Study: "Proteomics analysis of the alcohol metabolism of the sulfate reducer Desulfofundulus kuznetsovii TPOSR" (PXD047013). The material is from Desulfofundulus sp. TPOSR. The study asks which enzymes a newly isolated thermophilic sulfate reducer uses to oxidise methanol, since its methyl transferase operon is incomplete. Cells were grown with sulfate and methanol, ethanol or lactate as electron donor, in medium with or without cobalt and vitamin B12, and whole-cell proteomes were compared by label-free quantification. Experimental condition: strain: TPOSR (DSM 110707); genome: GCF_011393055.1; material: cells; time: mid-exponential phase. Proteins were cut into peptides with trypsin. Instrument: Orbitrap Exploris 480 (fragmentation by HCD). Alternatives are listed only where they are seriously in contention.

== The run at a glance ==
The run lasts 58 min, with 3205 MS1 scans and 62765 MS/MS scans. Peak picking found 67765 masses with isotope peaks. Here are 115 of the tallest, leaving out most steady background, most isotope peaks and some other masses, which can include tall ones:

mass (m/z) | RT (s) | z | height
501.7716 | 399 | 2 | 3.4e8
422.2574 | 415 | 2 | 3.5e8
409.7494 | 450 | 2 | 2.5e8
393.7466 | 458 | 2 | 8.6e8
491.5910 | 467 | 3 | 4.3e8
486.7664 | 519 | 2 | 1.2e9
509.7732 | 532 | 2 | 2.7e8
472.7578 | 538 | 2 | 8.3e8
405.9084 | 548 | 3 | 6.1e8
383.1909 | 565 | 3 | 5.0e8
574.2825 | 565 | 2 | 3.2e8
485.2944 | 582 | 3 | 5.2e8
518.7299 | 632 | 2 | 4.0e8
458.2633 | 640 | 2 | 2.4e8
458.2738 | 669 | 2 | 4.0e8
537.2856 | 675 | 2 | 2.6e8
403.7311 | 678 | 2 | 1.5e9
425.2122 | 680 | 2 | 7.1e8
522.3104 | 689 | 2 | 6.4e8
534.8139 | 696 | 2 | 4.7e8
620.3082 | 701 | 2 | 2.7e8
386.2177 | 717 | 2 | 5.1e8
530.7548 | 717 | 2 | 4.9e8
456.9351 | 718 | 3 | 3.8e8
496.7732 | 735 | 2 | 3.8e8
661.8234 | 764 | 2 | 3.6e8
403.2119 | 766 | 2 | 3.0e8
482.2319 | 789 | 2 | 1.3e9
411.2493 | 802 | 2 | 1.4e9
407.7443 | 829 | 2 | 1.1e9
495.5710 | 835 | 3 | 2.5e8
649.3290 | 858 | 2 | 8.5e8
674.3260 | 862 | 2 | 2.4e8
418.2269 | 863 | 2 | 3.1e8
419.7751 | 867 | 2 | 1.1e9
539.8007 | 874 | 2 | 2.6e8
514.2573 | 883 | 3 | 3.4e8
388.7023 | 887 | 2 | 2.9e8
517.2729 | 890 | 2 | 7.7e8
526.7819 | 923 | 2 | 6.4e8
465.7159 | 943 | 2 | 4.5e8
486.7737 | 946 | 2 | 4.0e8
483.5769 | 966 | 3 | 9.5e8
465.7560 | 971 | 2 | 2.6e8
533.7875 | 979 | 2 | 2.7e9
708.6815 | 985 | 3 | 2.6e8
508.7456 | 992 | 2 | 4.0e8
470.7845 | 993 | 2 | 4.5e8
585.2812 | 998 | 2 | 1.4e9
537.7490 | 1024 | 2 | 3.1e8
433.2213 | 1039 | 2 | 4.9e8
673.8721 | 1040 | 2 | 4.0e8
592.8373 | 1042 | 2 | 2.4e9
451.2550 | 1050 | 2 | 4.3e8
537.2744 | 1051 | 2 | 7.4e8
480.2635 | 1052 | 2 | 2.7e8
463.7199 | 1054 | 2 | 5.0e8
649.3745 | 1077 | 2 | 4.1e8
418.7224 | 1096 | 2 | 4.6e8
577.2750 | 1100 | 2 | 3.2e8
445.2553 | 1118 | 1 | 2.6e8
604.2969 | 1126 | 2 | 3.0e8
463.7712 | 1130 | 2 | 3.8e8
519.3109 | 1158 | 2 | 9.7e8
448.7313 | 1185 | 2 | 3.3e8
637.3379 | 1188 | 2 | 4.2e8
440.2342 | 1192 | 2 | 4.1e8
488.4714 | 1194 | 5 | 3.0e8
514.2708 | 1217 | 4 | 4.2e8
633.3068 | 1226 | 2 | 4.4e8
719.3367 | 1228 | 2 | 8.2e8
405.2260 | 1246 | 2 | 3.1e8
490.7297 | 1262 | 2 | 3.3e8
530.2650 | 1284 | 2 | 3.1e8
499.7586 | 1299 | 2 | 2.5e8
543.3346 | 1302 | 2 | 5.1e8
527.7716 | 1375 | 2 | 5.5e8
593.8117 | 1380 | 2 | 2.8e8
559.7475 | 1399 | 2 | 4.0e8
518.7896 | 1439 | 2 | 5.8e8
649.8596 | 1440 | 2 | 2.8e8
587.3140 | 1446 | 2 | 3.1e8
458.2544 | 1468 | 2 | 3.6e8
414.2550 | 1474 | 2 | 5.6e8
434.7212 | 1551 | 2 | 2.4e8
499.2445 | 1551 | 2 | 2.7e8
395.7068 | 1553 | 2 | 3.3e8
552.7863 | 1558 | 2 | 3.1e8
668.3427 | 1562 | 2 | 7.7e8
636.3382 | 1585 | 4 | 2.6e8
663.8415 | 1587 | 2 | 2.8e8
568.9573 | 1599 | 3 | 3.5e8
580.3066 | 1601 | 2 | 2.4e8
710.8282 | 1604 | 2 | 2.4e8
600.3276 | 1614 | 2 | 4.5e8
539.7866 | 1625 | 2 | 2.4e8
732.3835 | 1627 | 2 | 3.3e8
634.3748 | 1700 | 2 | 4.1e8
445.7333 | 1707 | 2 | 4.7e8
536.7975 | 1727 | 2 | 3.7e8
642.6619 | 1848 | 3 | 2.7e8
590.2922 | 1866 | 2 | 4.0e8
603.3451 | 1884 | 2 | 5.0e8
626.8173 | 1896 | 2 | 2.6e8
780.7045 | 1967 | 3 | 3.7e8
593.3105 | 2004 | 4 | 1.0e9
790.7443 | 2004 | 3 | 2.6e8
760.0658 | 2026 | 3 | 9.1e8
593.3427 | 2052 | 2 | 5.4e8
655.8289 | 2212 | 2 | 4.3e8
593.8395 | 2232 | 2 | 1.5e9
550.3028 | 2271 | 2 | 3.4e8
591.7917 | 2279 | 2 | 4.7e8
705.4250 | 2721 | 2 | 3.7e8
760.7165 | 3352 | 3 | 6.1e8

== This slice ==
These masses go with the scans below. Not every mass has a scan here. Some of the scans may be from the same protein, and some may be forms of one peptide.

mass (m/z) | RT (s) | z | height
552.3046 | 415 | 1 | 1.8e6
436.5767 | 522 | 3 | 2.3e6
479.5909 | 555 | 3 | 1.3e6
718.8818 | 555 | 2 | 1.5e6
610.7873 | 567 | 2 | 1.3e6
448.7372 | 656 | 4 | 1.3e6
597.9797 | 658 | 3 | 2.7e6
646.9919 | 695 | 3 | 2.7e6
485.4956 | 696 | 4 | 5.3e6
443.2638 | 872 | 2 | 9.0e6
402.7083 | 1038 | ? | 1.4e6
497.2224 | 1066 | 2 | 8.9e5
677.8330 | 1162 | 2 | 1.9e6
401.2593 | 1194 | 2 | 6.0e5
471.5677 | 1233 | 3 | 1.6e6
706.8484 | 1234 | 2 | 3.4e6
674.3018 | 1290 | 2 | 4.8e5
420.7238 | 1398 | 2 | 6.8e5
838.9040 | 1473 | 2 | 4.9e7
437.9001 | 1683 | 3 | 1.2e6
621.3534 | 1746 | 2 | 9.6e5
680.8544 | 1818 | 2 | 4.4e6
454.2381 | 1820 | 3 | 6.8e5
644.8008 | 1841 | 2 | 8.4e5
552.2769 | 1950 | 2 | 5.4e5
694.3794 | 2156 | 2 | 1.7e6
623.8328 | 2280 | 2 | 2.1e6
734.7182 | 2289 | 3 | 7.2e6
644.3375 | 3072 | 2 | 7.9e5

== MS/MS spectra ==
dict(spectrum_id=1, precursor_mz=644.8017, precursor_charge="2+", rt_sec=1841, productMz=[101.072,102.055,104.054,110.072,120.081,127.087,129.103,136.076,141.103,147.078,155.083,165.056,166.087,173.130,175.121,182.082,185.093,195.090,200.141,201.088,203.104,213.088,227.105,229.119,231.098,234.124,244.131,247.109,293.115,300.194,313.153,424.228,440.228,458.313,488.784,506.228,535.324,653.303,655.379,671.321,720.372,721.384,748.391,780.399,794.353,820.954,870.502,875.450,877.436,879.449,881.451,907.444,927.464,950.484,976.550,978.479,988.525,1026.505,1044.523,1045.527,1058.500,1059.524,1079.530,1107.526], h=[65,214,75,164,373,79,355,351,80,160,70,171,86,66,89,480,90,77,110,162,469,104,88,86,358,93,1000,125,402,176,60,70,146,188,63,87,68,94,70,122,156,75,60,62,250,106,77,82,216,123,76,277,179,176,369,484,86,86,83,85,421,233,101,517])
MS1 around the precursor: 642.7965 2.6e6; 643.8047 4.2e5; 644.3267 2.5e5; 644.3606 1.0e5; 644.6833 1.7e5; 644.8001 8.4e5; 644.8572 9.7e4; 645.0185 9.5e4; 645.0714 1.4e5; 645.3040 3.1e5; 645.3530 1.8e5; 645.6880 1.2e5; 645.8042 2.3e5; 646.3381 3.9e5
Peak annotations: {"102.055": "imm E", "104.054": "imm M", "120.081": "imm F", "136.076": "imm Y", "182.082": "y1", "201.088": "int(AE)", "203.104": "a2", "213.088": "b2-H2O", "231.098": "b2", "293.115": "y2-H2O", "780.399": "y6", "794.353": "b6", "879.449": "a7", "907.444": "b7", "927.464": "y7", "950.484": "a8", "978.479": "b8", "1058.500": "y8", "1079.530": "a9", "1107.526": "b9"}
Best hit: TEMFREIAEY, probability 99%

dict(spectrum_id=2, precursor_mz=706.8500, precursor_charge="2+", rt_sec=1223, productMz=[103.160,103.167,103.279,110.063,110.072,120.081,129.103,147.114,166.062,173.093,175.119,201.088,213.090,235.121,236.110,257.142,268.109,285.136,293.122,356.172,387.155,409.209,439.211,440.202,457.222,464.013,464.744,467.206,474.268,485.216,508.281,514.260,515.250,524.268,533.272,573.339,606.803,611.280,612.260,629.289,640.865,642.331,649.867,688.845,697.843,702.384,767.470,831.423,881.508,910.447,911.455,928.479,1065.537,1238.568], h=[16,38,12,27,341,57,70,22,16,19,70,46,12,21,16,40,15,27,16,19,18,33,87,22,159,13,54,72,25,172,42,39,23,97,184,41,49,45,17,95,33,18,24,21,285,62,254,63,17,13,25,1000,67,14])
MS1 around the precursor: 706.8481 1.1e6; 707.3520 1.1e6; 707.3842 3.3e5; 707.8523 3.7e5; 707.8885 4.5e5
Peak annotations: {"110.072": "imm H", "120.081": "imm F", "173.093": "a2", "175.119": "y1", "201.088": "b2", "235.121": "int(HP)", "257.142": "int(FH-CO)", "285.136": "int(FH)", "356.172": "int(AFH)", "457.222": "a4", "464.744": "y8(2+)", "467.206": "b4-H2O", "474.268": "y4", "485.216": "b4", "524.268": "y9-H2O(2+)", "533.272": "y9(2+)", "573.339": "y5", "606.803": "y10(2+)", "642.331": "y11(2+)", "697.843": "precursor-H2O(2+)", "702.384": "y6", "831.423": "y7", "911.455": "y8-NH3", "928.479": "y8", "1065.537": "y9", "1238.568": "b11"}
Best hit: EAFHPEEVGLER, probability 99%

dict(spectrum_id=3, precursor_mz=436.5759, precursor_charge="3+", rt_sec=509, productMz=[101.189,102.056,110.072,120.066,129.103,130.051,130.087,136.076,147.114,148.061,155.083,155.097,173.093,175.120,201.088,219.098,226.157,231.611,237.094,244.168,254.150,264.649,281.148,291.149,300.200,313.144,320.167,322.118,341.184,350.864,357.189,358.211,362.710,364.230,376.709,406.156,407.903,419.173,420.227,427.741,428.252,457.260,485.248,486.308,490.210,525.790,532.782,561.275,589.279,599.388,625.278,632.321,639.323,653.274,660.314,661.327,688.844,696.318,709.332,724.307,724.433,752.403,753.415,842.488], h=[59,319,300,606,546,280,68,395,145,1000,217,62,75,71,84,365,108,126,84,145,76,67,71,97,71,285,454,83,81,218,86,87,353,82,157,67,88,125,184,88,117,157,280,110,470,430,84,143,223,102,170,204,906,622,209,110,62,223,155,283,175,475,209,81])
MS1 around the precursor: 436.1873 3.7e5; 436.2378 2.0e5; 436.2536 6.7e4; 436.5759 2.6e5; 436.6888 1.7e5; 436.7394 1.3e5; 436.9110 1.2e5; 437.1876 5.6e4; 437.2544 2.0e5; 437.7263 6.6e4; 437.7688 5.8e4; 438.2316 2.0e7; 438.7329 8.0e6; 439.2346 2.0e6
Peak annotations: {"110.072": "imm H", "129.103": "y1-H2O", "130.087": "y1-NH3", "147.114": "y1", "226.157": "y2-H2O", "244.168": "y2", "300.200": "y5(2+)", "341.184": "y3-NH3", "350.864": "y10(3+)", "358.211": "y3", "364.230": "y7(2+)", "457.260": "y9(2+)", "486.308": "y4", "525.790": "y10(2+)", "532.782": "b11(2+)", "599.388": "y5", "709.332": "b8", "842.488": "y8"}
Best hit: SGIHADGALKNPK, probability 99%

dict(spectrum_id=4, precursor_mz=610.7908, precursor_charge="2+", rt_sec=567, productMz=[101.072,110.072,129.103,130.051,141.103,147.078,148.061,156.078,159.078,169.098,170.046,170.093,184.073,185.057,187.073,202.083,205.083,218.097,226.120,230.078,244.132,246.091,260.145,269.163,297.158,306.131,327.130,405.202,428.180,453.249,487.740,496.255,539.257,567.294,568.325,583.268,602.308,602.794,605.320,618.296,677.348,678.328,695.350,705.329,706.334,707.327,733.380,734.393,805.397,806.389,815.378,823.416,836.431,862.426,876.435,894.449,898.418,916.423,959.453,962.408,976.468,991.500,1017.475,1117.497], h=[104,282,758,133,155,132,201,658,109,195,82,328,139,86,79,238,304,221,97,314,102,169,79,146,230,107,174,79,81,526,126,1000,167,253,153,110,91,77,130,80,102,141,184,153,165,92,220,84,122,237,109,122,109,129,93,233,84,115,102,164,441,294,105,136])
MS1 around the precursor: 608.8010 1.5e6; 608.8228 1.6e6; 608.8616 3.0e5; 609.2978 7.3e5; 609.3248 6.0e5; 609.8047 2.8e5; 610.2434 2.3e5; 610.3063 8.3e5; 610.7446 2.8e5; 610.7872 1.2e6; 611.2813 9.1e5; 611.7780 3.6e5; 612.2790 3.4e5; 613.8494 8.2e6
Peak annotations: {"101.072": "imm Q", "110.072": "imm H", "141.103": "int(PA-CO)", "156.078": "y1", "169.098": "int(PA)", "202.083": "a2", "230.078": "b2", "269.163": "y2", "297.158": "int(PAQ)", "327.130": "b3", "453.249": "y4", "487.740": "y9-NH3(2+)", "496.255": "y9(2+)", "539.257": "int(PAQQN)", "567.294": "y5", "677.348": "y6-H2O", "678.328": "y6-NH3", "695.350": "y6", "805.397": "y7-H2O", "806.389": "y7-NH3", "823.416": "y7", "876.435": "y8-H2O", "894.449": "y8", "991.500": "y9"}
Best hit: NDPAQQNPSIH, probability 99%

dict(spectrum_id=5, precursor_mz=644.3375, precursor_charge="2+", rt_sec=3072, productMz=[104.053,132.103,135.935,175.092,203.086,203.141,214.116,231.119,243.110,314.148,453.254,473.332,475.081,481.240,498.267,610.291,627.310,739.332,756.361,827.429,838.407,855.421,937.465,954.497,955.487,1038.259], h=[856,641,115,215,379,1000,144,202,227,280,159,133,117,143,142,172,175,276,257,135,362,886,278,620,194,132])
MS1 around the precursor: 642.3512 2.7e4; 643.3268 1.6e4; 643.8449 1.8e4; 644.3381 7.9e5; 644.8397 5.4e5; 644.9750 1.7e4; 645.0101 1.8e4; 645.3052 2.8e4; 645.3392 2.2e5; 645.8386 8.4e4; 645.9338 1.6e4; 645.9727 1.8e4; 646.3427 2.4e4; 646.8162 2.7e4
Peak annotations: {"104.053": "imm M", "132.103": "y1", "175.092": "int(MA-CO)", "203.086": "int(MA)", "203.141": "y2", "231.119": "int(VM)", "243.110": "b3", "314.148": "b4", "481.240": "b6-NH3", "498.267": "b6", "610.291": "b7-NH3", "627.310": "b7", "739.332": "b8-NH3", "756.361": "b8", "827.429": "a9", "838.407": "b9-NH3", "855.421": "b9", "937.465": "b10-NH3", "954.497": "b10"}
Best hit: AGNAALEEVVMAL, probability 50% or AGNAAIEEVVMAL, probability 50%

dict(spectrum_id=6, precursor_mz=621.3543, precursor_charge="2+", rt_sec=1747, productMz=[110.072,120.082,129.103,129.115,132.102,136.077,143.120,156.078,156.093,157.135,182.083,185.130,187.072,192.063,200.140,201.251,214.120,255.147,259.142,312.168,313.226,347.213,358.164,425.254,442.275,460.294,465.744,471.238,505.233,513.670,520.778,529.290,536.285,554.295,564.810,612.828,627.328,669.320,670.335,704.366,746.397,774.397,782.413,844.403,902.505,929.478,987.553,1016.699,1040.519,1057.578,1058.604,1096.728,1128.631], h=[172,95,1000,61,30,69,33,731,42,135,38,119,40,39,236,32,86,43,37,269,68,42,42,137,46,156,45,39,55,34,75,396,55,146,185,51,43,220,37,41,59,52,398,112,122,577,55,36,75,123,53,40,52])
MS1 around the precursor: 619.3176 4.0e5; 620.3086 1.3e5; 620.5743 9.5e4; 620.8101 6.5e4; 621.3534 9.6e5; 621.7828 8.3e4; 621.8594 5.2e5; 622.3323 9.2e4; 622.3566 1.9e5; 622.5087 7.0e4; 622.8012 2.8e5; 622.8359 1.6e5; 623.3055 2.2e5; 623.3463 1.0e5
Peak annotations: {"110.072": "imm H", "120.082": "imm F", "156.078": "y1", "157.135": "a2", "185.130": "b2", "200.140": "int(AK)", "255.147": "y2", "312.168": "y3", "313.226": "b3", "358.164": "int(LDE)", "425.254": "y4", "460.294": "b4", "505.233": "int(FLDE)", "520.778": "y9-NH3(2+)", "529.290": "y9(2+)", "536.285": "y5-H2O", "554.295": "y5", "564.810": "y10(2+)", "669.320": "y6", "782.413": "y7", "929.478": "y8", "987.553": "b9", "1057.578": "y9"}
Best hit: IAKFLDELGVH, probability 50% or IAKFLDEIGVH, probability 50%

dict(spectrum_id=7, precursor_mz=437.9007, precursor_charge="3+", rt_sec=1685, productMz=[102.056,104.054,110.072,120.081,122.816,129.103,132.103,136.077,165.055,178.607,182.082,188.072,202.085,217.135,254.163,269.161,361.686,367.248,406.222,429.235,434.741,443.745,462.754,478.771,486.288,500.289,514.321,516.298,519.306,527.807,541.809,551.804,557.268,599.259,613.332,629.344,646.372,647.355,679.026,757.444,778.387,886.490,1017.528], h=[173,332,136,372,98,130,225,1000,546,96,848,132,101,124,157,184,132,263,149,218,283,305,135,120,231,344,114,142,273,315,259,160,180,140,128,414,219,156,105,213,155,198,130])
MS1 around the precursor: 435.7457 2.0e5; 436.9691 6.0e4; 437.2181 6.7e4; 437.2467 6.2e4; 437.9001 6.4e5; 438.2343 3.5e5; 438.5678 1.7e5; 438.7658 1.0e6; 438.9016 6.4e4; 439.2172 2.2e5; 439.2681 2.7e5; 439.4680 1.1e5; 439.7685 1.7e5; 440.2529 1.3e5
Peak annotations: {"102.056": "imm E", "104.054": "imm M", "120.081": "imm F", "136.077": "imm Y", "182.082": "y1", "254.163": "b2", "367.248": "b3", "434.741": "b7-H2O(2+)", "443.745": "b7(2+)", "500.289": "b8(2+)", "514.321": "b4", "629.344": "b5", "757.444": "b6", "886.490": "b7"}
Best hit: RPLFDKELMY, probability 99%

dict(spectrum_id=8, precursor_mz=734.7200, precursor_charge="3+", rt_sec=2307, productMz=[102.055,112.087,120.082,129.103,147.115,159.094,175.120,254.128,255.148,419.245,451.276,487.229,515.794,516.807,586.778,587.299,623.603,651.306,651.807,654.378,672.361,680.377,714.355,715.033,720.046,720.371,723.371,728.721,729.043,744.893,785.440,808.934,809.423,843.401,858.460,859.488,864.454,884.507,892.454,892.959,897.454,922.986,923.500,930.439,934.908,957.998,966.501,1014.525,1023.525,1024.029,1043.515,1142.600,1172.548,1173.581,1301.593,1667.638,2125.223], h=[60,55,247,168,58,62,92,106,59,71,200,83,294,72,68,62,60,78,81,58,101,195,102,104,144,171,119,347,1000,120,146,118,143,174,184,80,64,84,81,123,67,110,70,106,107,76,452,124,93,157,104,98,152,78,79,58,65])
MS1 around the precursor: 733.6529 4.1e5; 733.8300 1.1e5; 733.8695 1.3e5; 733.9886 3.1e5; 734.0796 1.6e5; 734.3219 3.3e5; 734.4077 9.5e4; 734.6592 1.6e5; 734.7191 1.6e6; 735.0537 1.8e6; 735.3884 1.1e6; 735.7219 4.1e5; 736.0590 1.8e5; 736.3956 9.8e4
Peak annotations: {"102.055": "imm E", "112.087": "imm R-NH3", "120.082": "imm F", "175.120": "y1", "254.128": "b2-NH3", "255.148": "y2-NH3", "419.245": "y3", "451.276": "y7(2+)", "487.229": "b4", "515.794": "y8(2+)", "586.778": "b10(2+)", "651.306": "b11(2+)", "651.807": "b11(2+) 13C", "672.361": "y5-NH3", "680.377": "y11(2+)", "714.355": "b6", "728.721": "precursor-H2O(3+)", "729.043": "precursor-NH3(3+)", "744.893": "y12(2+)", "785.440": "y6-NH3", "808.934": "y13(2+)", "843.401": "b7", "858.460": "y14(2+)", "884.507": "y7-NH3", "892.454": "b15(2+)", "892.959": "b15(2+) 13C", "922.986": "y15(2+)", "930.439": "b8", "957.998": "y16-NH3(2+)", "966.501": "y16(2+)", "1014.525": "b17(2+)", "1043.515": "b9", "1142.600": "y9-NH3", "1172.548": "b10", "1301.593": "b11"}
Best hit: NRSEVQESLEEVLNRFPR, probability 99%

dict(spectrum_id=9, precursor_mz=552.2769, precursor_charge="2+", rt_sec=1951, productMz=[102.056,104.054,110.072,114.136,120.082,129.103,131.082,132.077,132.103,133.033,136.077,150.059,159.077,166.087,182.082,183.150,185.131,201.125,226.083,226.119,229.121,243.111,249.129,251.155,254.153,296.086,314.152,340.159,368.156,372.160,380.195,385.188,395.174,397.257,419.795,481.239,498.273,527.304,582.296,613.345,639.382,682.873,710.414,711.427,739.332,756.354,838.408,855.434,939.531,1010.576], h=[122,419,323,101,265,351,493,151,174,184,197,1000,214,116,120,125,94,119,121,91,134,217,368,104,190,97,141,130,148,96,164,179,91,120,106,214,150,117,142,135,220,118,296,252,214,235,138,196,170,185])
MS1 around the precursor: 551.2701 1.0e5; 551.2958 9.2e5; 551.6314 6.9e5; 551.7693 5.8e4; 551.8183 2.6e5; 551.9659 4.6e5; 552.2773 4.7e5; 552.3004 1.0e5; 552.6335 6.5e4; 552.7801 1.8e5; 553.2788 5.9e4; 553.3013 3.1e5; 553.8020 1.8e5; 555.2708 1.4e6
Peak annotations: {"102.056": "imm E", "104.054": "imm M", "150.059": "y1", "226.083": "b3-NH3", "243.111": "b3", "249.129": "y2", "314.152": "b4", "368.156": "b5-NH3", "385.188": "b5", "481.239": "b6-NH3", "498.273": "b6", "739.332": "b8-NH3", "756.354": "b8", "838.408": "b9-NH3", "855.434": "b9"}
Best hit: AGNAALEEVVM, probability 50% or AGNAAIEEVVM, probability 50%

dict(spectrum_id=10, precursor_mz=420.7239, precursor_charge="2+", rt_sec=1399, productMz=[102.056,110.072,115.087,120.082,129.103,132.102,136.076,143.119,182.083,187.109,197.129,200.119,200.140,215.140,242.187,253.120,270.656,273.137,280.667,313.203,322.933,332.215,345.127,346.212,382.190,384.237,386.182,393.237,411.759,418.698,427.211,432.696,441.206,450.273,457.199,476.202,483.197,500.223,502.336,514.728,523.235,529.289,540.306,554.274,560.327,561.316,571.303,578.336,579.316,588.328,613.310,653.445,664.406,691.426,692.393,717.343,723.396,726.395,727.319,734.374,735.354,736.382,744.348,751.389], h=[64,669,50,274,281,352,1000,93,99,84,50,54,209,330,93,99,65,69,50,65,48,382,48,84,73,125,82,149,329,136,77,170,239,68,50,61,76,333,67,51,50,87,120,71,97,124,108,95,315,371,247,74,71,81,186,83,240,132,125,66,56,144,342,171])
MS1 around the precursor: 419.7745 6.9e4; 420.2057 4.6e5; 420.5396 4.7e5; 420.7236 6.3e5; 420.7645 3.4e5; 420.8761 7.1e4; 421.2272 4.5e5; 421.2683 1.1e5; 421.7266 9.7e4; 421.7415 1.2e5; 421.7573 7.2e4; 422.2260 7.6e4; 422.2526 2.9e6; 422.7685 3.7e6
Peak annotations: {"120.082": "imm F", "136.076": "imm Y", "200.140": "a2", "253.120": "y2", "384.237": "b3", "560.327": "a5", "571.303": "b5-NH3", "588.328": "b5", "613.310": "y5", "723.396": "a6", "726.395": "y6", "734.374": "b6-NH3", "751.389": "b6"}
Best hit: NLRFGYA, probability 95%

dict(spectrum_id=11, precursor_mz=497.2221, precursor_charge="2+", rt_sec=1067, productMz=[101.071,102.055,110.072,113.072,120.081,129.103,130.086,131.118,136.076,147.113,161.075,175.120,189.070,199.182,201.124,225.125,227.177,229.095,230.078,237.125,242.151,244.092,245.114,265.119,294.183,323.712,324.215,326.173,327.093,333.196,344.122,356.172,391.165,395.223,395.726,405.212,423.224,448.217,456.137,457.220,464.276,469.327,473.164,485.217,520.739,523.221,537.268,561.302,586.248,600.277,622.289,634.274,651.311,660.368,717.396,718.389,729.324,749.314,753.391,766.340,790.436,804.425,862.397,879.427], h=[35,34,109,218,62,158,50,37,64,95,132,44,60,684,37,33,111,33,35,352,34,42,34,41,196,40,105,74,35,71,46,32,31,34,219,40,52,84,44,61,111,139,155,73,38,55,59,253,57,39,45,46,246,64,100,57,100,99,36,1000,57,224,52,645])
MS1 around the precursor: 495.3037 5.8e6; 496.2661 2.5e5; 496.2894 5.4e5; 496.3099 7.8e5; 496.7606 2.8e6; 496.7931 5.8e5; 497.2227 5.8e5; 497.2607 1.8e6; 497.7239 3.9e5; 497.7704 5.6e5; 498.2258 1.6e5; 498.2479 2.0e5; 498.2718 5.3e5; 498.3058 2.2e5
Peak annotations: -
Best hit: unknown

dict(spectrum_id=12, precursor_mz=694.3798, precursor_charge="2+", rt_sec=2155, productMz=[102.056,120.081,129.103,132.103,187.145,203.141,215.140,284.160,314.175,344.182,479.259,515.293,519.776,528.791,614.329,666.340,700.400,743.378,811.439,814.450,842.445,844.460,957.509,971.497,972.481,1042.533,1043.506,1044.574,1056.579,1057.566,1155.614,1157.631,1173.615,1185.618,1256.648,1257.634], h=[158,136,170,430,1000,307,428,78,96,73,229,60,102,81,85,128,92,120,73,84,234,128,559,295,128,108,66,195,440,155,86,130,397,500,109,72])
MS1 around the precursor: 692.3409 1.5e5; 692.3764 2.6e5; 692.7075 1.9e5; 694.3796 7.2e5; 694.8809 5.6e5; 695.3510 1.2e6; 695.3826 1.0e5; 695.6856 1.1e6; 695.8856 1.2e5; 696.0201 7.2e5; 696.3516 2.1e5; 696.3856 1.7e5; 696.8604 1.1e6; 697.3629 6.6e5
Peak annotations: {"102.056": "imm E", "132.103": "y1", "187.145": "a2", "203.141": "y2", "215.140": "b2", "314.175": "y3-H2O", "344.182": "b3", "479.259": "b8(2+)", "519.776": "b9-H2O(2+)", "528.791": "b9(2+)", "700.400": "b6", "811.439": "b7-NH3", "844.460": "y7", "957.509": "b8", "1044.574": "y9", "1056.579": "b9", "1155.614": "y10-H2O", "1173.615": "y10", "1185.618": "b10", "1256.648": "b11"}
Best hit: TLESIRQEVEAL, probability 99%

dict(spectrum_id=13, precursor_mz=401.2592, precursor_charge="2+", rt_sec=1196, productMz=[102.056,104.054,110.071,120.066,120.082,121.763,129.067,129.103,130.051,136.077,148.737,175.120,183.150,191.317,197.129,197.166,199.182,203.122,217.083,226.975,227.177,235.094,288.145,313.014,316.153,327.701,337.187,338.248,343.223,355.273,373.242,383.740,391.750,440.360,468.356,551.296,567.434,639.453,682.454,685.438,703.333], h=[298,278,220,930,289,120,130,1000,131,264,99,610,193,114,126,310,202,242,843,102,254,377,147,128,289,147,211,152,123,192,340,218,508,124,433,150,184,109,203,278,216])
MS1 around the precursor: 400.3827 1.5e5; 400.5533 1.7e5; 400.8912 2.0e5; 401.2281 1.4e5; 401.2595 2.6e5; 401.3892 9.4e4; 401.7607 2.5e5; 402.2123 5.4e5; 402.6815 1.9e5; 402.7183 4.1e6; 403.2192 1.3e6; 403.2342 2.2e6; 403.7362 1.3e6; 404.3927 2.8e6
Peak annotations: {"102.056": "y1-H2O", "120.066": "y1", "217.083": "y2-H2O", "235.094": "y2", "316.153": "y3-H2O", "338.248": "b3-NH3", "355.273": "b3", "440.360": "a4", "468.356": "b4", "567.434": "b5", "682.454": "b6"}
Best hit: KIIIVDT, probability 95%

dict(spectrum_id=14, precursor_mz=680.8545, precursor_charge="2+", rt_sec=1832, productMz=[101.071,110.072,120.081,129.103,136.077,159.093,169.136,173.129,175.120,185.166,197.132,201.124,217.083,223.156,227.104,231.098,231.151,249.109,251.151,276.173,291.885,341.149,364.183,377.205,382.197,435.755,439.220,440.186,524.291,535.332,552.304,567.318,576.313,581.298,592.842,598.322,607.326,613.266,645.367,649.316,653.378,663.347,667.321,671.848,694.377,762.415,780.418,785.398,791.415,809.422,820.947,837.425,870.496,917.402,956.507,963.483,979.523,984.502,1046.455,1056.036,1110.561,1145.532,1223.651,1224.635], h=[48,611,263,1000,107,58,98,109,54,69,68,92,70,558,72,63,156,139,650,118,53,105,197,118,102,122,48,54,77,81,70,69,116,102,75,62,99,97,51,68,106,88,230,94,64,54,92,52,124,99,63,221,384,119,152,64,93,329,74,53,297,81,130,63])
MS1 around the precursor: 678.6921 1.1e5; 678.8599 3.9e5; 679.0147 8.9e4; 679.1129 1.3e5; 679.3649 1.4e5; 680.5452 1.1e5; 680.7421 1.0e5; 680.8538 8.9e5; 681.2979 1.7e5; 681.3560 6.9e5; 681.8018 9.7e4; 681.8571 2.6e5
Peak annotations: {"110.072": "imm H", "120.081": "imm F", "223.156": "a2", "231.098": "y2-H2O", "249.109": "y2", "251.151": "b2", "276.173": "int(FK)", "364.183": "b3-H2O", "377.205": "y3", "382.197": "b3", "439.220": "b4", "552.304": "b5", "581.298": "y5", "598.322": "b11-H2O(2+)", "607.326": "b11(2+)", "649.316": "b6-H2O", "667.321": "b6", "671.848": "precursor-H2O(2+)", "694.377": "y6", "762.415": "b7-H2O", "780.418": "b7", "791.415": "y7-H2O", "809.422": "y7", "837.425": "b8", "956.507": "a9", "979.523": "y9", "984.502": "b9", "1110.561": "y10", "1223.651": "y11"}
Best hit: HLMGIDLGFKTE, probability 99%

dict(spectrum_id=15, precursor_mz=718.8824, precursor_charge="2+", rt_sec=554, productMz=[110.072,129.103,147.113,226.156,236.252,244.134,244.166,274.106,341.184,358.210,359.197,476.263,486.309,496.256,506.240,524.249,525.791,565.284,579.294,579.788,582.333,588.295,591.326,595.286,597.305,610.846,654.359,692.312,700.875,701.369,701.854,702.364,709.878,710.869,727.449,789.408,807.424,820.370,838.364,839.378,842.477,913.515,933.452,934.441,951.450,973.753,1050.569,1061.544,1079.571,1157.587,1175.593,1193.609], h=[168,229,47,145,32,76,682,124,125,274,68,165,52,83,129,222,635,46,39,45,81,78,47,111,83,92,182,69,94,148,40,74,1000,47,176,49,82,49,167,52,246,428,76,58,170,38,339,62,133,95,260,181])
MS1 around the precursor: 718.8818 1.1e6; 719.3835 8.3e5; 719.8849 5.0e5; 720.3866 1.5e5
Relative to scan 3, this peptide measures about 129.04 Da heavier. Recurring here: scan 3's y1, y2, y3, y4, y8 and y10(2+). Shifted by that mass, divided by the ion's charge: scan 3's b11(2+) to 597.305 (b12(2+) here).
Peak annotations: {"110.072": "imm H", "129.103": "y1-H2O", "147.113": "y1", "226.156": "y2-H2O", "244.166": "y2", "274.106": "b3", "341.184": "y3-NH3", "358.210": "y3", "486.309": "y4", "496.256": "a5", "506.240": "b5-H2O", "524.249": "b5", "525.791": "y10(2+)", "582.333": "y11(2+)", "588.295": "b12-H2O(2+)", "595.286": "b6", "597.305": "b12(2+)", "610.846": "y12(2+)", "654.359": "y13(2+)", "709.878": "precursor-H2O(2+)", "727.449": "y7", "820.370": "b9-H2O", "842.477": "y8", "913.515": "y9", "933.452": "b10-H2O", "951.450": "b10", "1050.569": "y10", "1061.544": "b11-H2O", "1175.593": "b12-H2O", "1193.609": "b12"}
Best hit: ESGIHADGALKNPK, probability 99%

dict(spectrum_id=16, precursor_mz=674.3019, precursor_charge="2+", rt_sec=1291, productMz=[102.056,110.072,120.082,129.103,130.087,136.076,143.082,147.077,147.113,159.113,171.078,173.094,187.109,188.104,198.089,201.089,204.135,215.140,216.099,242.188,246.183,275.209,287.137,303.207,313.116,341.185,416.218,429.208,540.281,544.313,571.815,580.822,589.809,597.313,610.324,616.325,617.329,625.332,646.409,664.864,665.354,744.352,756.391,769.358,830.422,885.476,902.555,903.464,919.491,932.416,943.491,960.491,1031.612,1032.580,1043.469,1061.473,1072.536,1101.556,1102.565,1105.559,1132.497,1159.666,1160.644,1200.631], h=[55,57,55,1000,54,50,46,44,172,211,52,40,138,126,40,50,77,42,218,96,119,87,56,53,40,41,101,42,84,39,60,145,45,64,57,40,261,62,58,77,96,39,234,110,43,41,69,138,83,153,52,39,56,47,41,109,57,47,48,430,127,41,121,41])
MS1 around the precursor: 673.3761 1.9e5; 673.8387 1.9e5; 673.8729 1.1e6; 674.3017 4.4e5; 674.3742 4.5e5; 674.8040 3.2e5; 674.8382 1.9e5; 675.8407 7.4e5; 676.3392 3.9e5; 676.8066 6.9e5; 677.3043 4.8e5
Peak annotations: {"102.056": "imm E", "129.103": "y1-H2O", "130.087": "y1-NH3", "136.076": "imm Y", "147.113": "y1", "187.109": "y2-NH3", "188.104": "a2", "198.089": "b2-H2O", "204.135": "y2", "216.099": "b2", "287.137": "b3", "303.207": "y3", "597.313": "y5", "769.358": "y7", "932.416": "y8", "1043.469": "y9-H2O", "1061.473": "y9", "1132.497": "y10"}
Best hit: NTAEYGDYMVGK, probability 99%

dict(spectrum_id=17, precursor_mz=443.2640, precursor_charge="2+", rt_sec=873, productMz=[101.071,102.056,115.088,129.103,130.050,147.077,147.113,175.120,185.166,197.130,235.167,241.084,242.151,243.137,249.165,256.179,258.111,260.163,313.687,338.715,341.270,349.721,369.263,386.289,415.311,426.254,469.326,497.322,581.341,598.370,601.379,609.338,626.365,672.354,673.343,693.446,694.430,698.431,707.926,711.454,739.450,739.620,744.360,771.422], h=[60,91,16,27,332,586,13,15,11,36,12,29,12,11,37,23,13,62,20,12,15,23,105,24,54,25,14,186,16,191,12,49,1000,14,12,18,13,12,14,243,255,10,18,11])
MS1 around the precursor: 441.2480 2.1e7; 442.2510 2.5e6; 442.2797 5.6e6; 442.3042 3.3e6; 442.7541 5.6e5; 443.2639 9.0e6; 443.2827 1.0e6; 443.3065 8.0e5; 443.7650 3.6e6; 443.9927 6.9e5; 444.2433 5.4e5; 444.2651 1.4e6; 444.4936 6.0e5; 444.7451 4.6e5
Peak annotations: {"101.071": "imm Q", "102.056": "imm E", "130.050": "y1-NH3", "147.077": "y1", "242.151": "y2-H2O", "243.137": "y2-NH3", "249.165": "b4(2+)", "256.179": "b2", "258.111": "int(QE)", "260.163": "y2", "313.687": "b5(2+)", "341.270": "a3", "369.263": "b3", "469.326": "a4", "497.322": "b4", "598.370": "a5", "609.338": "b5-NH3", "626.365": "b5", "711.454": "a6", "739.450": "b6"}
Best hit: RVLQEIQ, probability 95%

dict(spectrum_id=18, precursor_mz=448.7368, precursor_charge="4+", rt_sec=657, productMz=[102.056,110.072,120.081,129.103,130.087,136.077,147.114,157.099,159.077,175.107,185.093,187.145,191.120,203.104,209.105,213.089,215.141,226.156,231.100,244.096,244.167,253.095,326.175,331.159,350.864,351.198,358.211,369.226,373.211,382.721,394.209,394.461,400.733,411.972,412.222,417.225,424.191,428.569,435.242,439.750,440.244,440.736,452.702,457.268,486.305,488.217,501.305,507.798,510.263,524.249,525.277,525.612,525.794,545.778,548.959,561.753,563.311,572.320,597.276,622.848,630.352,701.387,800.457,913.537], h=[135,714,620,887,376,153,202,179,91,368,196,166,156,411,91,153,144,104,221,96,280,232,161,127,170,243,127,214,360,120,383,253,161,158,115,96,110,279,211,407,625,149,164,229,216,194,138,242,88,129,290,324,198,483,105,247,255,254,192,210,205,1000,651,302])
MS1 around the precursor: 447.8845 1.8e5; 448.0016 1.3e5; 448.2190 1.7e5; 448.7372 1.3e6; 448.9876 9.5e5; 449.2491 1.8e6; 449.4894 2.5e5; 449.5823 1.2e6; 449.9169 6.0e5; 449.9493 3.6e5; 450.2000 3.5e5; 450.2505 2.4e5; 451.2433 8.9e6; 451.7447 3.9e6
Relative to scan 15, the neutral mass is about 355.17 Da heavier. Shared peaks include that scan's y1, y2, y3, y4 and y10(2+).
Peak annotations: {"102.056": "imm E", "110.072": "imm H", "120.081": "imm F", "129.103": "y1-H2O", "130.087": "y1-NH3", "147.114": "y1", "191.120": "a2", "226.156": "y2-H2O", "244.096": "int(ADG)", "244.167": "y2", "350.864": "y10(3+)", "358.211": "y3", "394.209": "y15(4+)", "394.461": "y15(4+) 13C", "411.972": "y16(4+)", "412.222": "y16(4+) 13C", "457.268": "y9(2+)", "486.305": "y4", "524.249": "b10-H2O(2+)", "525.277": "y15(3+)", "525.612": "y15(3+) 13C", "525.794": "y10(2+)", "548.959": "y16(3+)", "561.753": "b11(2+)", "597.276": "b12(2+)"}
Best hit: FAHESGIHADGALKNPK, probability 99%

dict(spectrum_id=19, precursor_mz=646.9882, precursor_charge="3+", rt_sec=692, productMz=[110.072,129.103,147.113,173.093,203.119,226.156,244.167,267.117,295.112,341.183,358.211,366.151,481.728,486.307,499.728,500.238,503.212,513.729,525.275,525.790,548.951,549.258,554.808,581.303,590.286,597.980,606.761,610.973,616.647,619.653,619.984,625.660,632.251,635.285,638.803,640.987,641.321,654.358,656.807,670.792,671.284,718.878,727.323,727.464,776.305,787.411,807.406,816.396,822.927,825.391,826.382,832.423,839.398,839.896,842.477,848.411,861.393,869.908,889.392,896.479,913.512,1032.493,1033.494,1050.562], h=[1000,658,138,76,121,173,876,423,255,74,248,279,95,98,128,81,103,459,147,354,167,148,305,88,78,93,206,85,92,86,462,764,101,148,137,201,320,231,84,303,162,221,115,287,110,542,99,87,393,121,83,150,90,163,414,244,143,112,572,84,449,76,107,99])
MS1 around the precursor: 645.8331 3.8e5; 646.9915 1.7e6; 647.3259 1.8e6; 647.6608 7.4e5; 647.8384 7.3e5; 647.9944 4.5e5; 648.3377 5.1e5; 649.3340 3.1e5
Relative to scan 18, this peptide measures about 147.02 Da heavier. Shared peaks include that scan's y1, y2, y3, y4, y10(2+) and y15(3+). Moved by the same mass, divided by the ion's charge: that scan's b12(2+) to 670.792 (b13(2+) here), y16(3+) to 597.980 (y17(3+) here).
Peak annotations: {"110.072": "imm H", "129.103": "y1-H2O", "147.113": "y1", "226.156": "y2-H2O", "244.167": "y2", "267.117": "a2", "295.112": "b2", "341.183": "y3-NH3", "358.211": "y3", "366.151": "b3", "486.307": "y4", "503.212": "b4", "513.729": "b9(2+)", "525.275": "y15(3+)", "525.790": "y10(2+)", "597.980": "y17(3+)", "606.761": "b11(2+)", "625.660": "precursor-CH4SO(3+)", "632.251": "b5", "640.987": "precursor-H2O(3+)", "641.321": "precursor-NH3(3+)", "654.358": "y13(2+)", "670.792": "b13(2+)", "718.878": "y14(2+)", "776.305": "b7", "787.411": "y15(2+)", "822.927": "y16(2+)", "825.391": "b8-CH4SO", "839.398": "b16-H2O(2+)", "839.896": "b16-NH3(2+)", "842.477": "y8", "848.411": "b16(2+)", "861.393": "a8", "889.392": "b8", "896.479": "y9-NH3", "913.512": "y9", "1033.494": "b10-CH4SO", "1050.562": "y10"}
Best hit: M[+15.9949]FAHESGIHADGALKNPK, probability 90%

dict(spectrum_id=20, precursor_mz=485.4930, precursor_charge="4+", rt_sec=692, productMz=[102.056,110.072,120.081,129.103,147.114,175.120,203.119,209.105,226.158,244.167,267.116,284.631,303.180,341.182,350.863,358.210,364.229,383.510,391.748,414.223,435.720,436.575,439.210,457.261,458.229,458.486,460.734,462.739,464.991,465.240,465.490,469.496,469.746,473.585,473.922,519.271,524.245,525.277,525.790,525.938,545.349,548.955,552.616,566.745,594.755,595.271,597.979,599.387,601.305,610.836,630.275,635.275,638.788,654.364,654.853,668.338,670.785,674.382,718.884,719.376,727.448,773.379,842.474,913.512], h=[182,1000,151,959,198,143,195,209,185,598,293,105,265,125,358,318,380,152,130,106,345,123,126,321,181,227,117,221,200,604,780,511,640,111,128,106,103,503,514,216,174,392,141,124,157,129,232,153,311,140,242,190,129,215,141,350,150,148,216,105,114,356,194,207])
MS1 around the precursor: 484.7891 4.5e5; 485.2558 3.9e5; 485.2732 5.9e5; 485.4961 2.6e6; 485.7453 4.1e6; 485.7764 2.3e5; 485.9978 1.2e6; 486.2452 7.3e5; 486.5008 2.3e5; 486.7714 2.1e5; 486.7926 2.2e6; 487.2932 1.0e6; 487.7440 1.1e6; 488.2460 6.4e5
The same neutral mass as scan 19, at another charge and at about the same time. The peaks in common include scan 19's y3, y8, y9, y10(2+), y13(2+), y14(2+), y15(3+) and y17(3+).
Peak annotations: {"102.056": "imm E", "110.072": "imm H", "120.081": "imm F", "129.103": "y1-H2O", "147.114": "y1", "209.105": "int(AH)", "226.158": "y2-H2O", "244.167": "y2", "267.116": "a2", "341.182": "y3-NH3", "350.863": "y10(3+)", "358.210": "y3", "364.229": "y7(2+)", "436.575": "y13(3+)", "439.210": "b4-CH4SO", "457.261": "y9(2+)", "469.496": "precursor-CH4SO(4+)", "469.746": "precursor-CH4SO(4+) 13C", "525.277": "y15(3+)", "525.790": "y10(2+)", "548.955": "y16(3+)", "597.979": "y17(3+)", "599.387": "y5", "610.836": "y12(2+)", "635.275": "b12(2+)", "654.364": "y13(2+)", "670.785": "b13(2+)", "718.884": "y14(2+)", "727.448": "y7", "842.474": "y8", "913.512": "y9"}
Best hit: M[+15.9949]FAHESGIHADGALKNPK, probability 80% or MFAH[+15.9949]ESGIHADGALKNPK, probability 10%

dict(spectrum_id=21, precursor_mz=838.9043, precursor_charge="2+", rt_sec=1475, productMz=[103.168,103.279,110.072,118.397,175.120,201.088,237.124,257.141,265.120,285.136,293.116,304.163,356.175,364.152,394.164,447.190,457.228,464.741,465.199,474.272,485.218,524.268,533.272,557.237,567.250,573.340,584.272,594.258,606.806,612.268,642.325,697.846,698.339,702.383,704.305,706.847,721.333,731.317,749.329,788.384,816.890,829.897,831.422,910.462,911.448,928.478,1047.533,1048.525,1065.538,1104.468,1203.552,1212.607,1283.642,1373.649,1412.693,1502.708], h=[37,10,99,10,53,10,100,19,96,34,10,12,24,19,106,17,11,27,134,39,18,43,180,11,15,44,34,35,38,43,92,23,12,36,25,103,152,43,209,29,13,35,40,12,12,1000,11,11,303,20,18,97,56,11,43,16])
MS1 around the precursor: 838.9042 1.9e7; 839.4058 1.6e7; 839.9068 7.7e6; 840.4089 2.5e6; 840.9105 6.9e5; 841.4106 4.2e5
Compared with scan 2, this peptide measures about 264.11 Da heavier. Recurring here: that scan's y6, y7, y8, y8(2+), y9, y9(2+), y10(2+) and y11(2+). Shifted by that mass: that scan's b2 to 465.199 (b4 here), b4 to 749.329 (b6 here).
Peak annotations: {"110.072": "imm H", "175.120": "y1", "201.088": "int(EA)", "237.124": "a2", "257.141": "int(FH-CO)", "265.120": "b2", "285.136": "int(FH)", "293.116": "int(YE)", "304.163": "y2", "356.175": "int(AFH)", "364.152": "int(YEA)", "394.164": "b3", "447.190": "b4-H2O", "464.741": "y8(2+)", "465.199": "b4", "474.272": "y4", "485.218": "int(EAFH)", "524.268": "y9-H2O(2+)", "533.272": "y9(2+)", "573.340": "y5", "584.272": "a5", "594.258": "b5-H2O", "606.806": "y10(2+)", "612.268": "b5", "642.325": "y11(2+)", "697.846": "y12-H2O(2+)", "698.339": "y12-NH3(2+)", "702.383": "y6", "706.847": "y12(2+)", "721.333": "a6", "731.317": "b6-H2O", "749.329": "b6", "788.384": "y13(2+)", "829.897": "precursor-H2O(2+)", "831.422": "y7", "910.462": "y8-H2O", "911.448": "y8-NH3", "928.478": "y8", "1047.533": "y9-H2O", "1048.525": "y9-NH3", "1065.538": "y9", "1104.468": "b9", "1203.552": "b10", "1212.607": "y10", "1283.642": "y11", "1373.649": "b12", "1412.693": "y12"}
Best hit: TYEAFHPEEVGLER, probability 99%

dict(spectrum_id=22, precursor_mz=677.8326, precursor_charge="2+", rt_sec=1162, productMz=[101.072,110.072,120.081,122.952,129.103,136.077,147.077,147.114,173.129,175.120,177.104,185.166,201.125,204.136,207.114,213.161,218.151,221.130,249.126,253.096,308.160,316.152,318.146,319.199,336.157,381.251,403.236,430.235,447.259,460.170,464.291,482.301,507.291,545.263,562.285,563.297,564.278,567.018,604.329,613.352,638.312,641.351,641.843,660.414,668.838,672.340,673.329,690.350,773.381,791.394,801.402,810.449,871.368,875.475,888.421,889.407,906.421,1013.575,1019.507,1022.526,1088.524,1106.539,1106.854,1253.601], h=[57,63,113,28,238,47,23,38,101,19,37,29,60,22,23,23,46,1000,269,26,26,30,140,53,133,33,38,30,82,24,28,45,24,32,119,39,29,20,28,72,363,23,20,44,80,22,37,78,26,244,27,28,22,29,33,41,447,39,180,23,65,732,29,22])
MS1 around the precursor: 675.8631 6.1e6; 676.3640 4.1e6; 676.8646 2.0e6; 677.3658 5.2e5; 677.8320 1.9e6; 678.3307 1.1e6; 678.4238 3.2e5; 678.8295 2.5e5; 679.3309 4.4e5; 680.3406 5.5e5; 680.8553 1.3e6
Peak annotations: {"101.072": "imm Q", "120.081": "imm F", "129.103": "y1-H2O", "147.114": "y1", "201.125": "y2-NH3", "218.151": "y2", "221.130": "a2", "249.126": "b2", "308.160": "a3", "316.152": "int(SLD)", "318.146": "b3-H2O", "319.199": "y3", "336.157": "b3", "430.235": "y4-NH3", "447.259": "y4", "460.170": "int(DTQD)", "545.263": "y5-NH3", "562.285": "y5", "672.340": "y6-H2O", "690.350": "y6", "773.381": "y7-H2O", "791.394": "y7", "906.421": "y8", "1019.507": "y9", "1088.524": "y10-H2O", "1106.539": "y10", "1253.601": "y11"}
Best hit: TFSLDTQDQTAK, probability 99%

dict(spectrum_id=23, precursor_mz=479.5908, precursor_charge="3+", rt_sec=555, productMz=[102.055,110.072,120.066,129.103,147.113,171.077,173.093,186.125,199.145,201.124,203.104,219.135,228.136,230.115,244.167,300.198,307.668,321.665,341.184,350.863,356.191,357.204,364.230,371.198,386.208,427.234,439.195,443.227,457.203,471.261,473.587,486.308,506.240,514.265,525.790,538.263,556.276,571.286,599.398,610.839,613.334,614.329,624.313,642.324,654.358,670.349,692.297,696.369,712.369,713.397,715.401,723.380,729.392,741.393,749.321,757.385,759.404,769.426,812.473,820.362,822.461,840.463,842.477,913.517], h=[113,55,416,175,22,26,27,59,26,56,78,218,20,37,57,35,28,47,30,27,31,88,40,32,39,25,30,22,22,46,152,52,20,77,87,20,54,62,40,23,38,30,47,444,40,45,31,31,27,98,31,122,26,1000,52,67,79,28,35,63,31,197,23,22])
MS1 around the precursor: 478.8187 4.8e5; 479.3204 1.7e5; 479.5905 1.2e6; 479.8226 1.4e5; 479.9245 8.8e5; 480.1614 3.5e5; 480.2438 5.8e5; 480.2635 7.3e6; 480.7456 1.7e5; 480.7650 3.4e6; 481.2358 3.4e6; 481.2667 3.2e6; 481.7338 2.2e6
Same neutral mass as scan 15, in a different charge state and at about the same time. Shared peaks include that scan's y1, y2, y4, y8, y9, y10(2+), y12(2+) and y13(2+).
Peak annotations: {"102.055": "a1", "110.072": "imm H", "129.103": "y1-H2O", "147.113": "y1", "244.167": "y2", "300.198": "y5(2+)", "341.184": "y3-NH3", "364.230": "y7(2+)", "473.587": "precursor-H2O(3+)", "486.308": "y4", "506.240": "b5-H2O", "525.790": "y10(2+)", "599.398": "y5", "610.839": "y12(2+)", "654.358": "y13(2+)", "692.297": "b7-H2O", "749.321": "b8-H2O", "820.362": "b9-H2O", "842.477": "y8", "913.517": "y9"}
Best hit: ESGIHADGALKNPK, probability 99%

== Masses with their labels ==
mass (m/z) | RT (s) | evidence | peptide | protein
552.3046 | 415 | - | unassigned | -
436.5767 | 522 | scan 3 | SGIHADGALKNPK | Homocitrate synthase NifV (A0A1M6IT90)
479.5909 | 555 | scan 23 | ESGIHADGALKNPK | Homocitrate synthase NifV (A0A1M6IT90)
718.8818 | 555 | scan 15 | ESGIHADGALKNPK | Homocitrate synthase NifV (A0A1M6IT90)
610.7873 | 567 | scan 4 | NDPAQQNPSIH | Rhodanese-related sulfurtransferase (A0A1M6AJZ1)
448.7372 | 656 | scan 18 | FAHESGIHADGALKNPK | Homocitrate synthase NifV (A0A1M6IT90)
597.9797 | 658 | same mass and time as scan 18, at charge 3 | FAHESGIHADGALKNPK | Homocitrate synthase NifV (A0A1M6IT90)
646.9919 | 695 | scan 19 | M[+15.9949]FAHESGIHADGALKNPK | Homocitrate synthase NifV (A0A1M6IT90)
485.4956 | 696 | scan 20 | M[+15.9949]FAHESGIHADGALKNPK (site uncertain) | Homocitrate synthase NifV (A0A1M6IT90)
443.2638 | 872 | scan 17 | RVLQEIQ | ilvC
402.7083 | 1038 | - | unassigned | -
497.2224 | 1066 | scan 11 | unassigned | -
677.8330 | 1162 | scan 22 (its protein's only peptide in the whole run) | TFSLDTQDQTAK | DUF1657 domain-containing protein (A0A1M6J5K1) (rests on one peptide)
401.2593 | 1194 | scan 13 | KIIIVDT | a variant or close relative of Homocitrate synthase NifV (A0A1M6IT90)
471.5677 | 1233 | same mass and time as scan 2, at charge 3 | EAFHPEEVGLER | Homocitrate synthase NifV (A0A1M6IT90)
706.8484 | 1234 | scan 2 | EAFHPEEVGLER | Homocitrate synthase NifV (A0A1M6IT90)
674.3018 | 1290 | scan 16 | NTAEYGDYMVGK | ilvC
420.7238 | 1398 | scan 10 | NLRFGYA | Rhodanese-related sulfurtransferase (A0A1M6AJZ1)
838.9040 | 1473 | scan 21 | TYEAFHPEEVGLER | Homocitrate synthase NifV (A0A1M6IT90)
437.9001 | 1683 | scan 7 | RPLFDKELMY | Homocitrate synthase NifV (A0A1M6IT90)
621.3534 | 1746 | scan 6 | IAKFLDELGVH (I or L uncertain) | Homocitrate synthase NifV (A0A1M6IT90)
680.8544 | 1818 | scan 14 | HLMGIDLGFKTE | Homocitrate synthase NifV (A0A1M6IT90)
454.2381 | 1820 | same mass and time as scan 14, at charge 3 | HLMGIDLGFKTE | Homocitrate synthase NifV (A0A1M6IT90)
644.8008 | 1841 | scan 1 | TEMFREIAEY | Homocitrate synthase NifV (A0A1M6IT90)
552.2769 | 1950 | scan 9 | AGNAALEEVVM (I or L uncertain) | Homocitrate synthase NifV (A0A1M6IT90)
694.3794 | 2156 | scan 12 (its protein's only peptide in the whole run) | TLESIRQEVEAL | rimO (rests on one peptide)
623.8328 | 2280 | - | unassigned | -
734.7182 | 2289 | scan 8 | NRSEVQESLEEVLNRFPR | Amino acid/amide ABC transporter ATP-binding protein 2, HAAT family (A0A1M6DIN8)
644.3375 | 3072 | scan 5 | AGNAALEEVVMAL (I or L uncertain) | Homocitrate synthase NifV (A0A1M6IT90)

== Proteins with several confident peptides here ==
- Scans 1, 2, 3, 5, 6, 7, 9, 13, 14, 15, 18, 19, 20, 21 and 23: 13 peptides of Homocitrate synthase NifV (SAMN02745219_02409, A0A1M6IT90, Desulfofundulus thermosubterraneus) or of its close relatives.
- Scans 4 and 10: 2 peptides of Rhodanese-related sulfurtransferase (SAMN02745219_00175, A0A1M6AJZ1, Desulfofundulus thermosubterraneus). These scans cover residues 89-99 and 216-222 of its 254 residues.
- Scans 16 and 17: 2 peptides of Ketol-acid reductoisomerase (NADP(+)) (ilvC, A0A1M6E5V0, Desulfofundulus thermosubterraneus). These scans cover residues 253-264 and 277-283 of its 331 residues.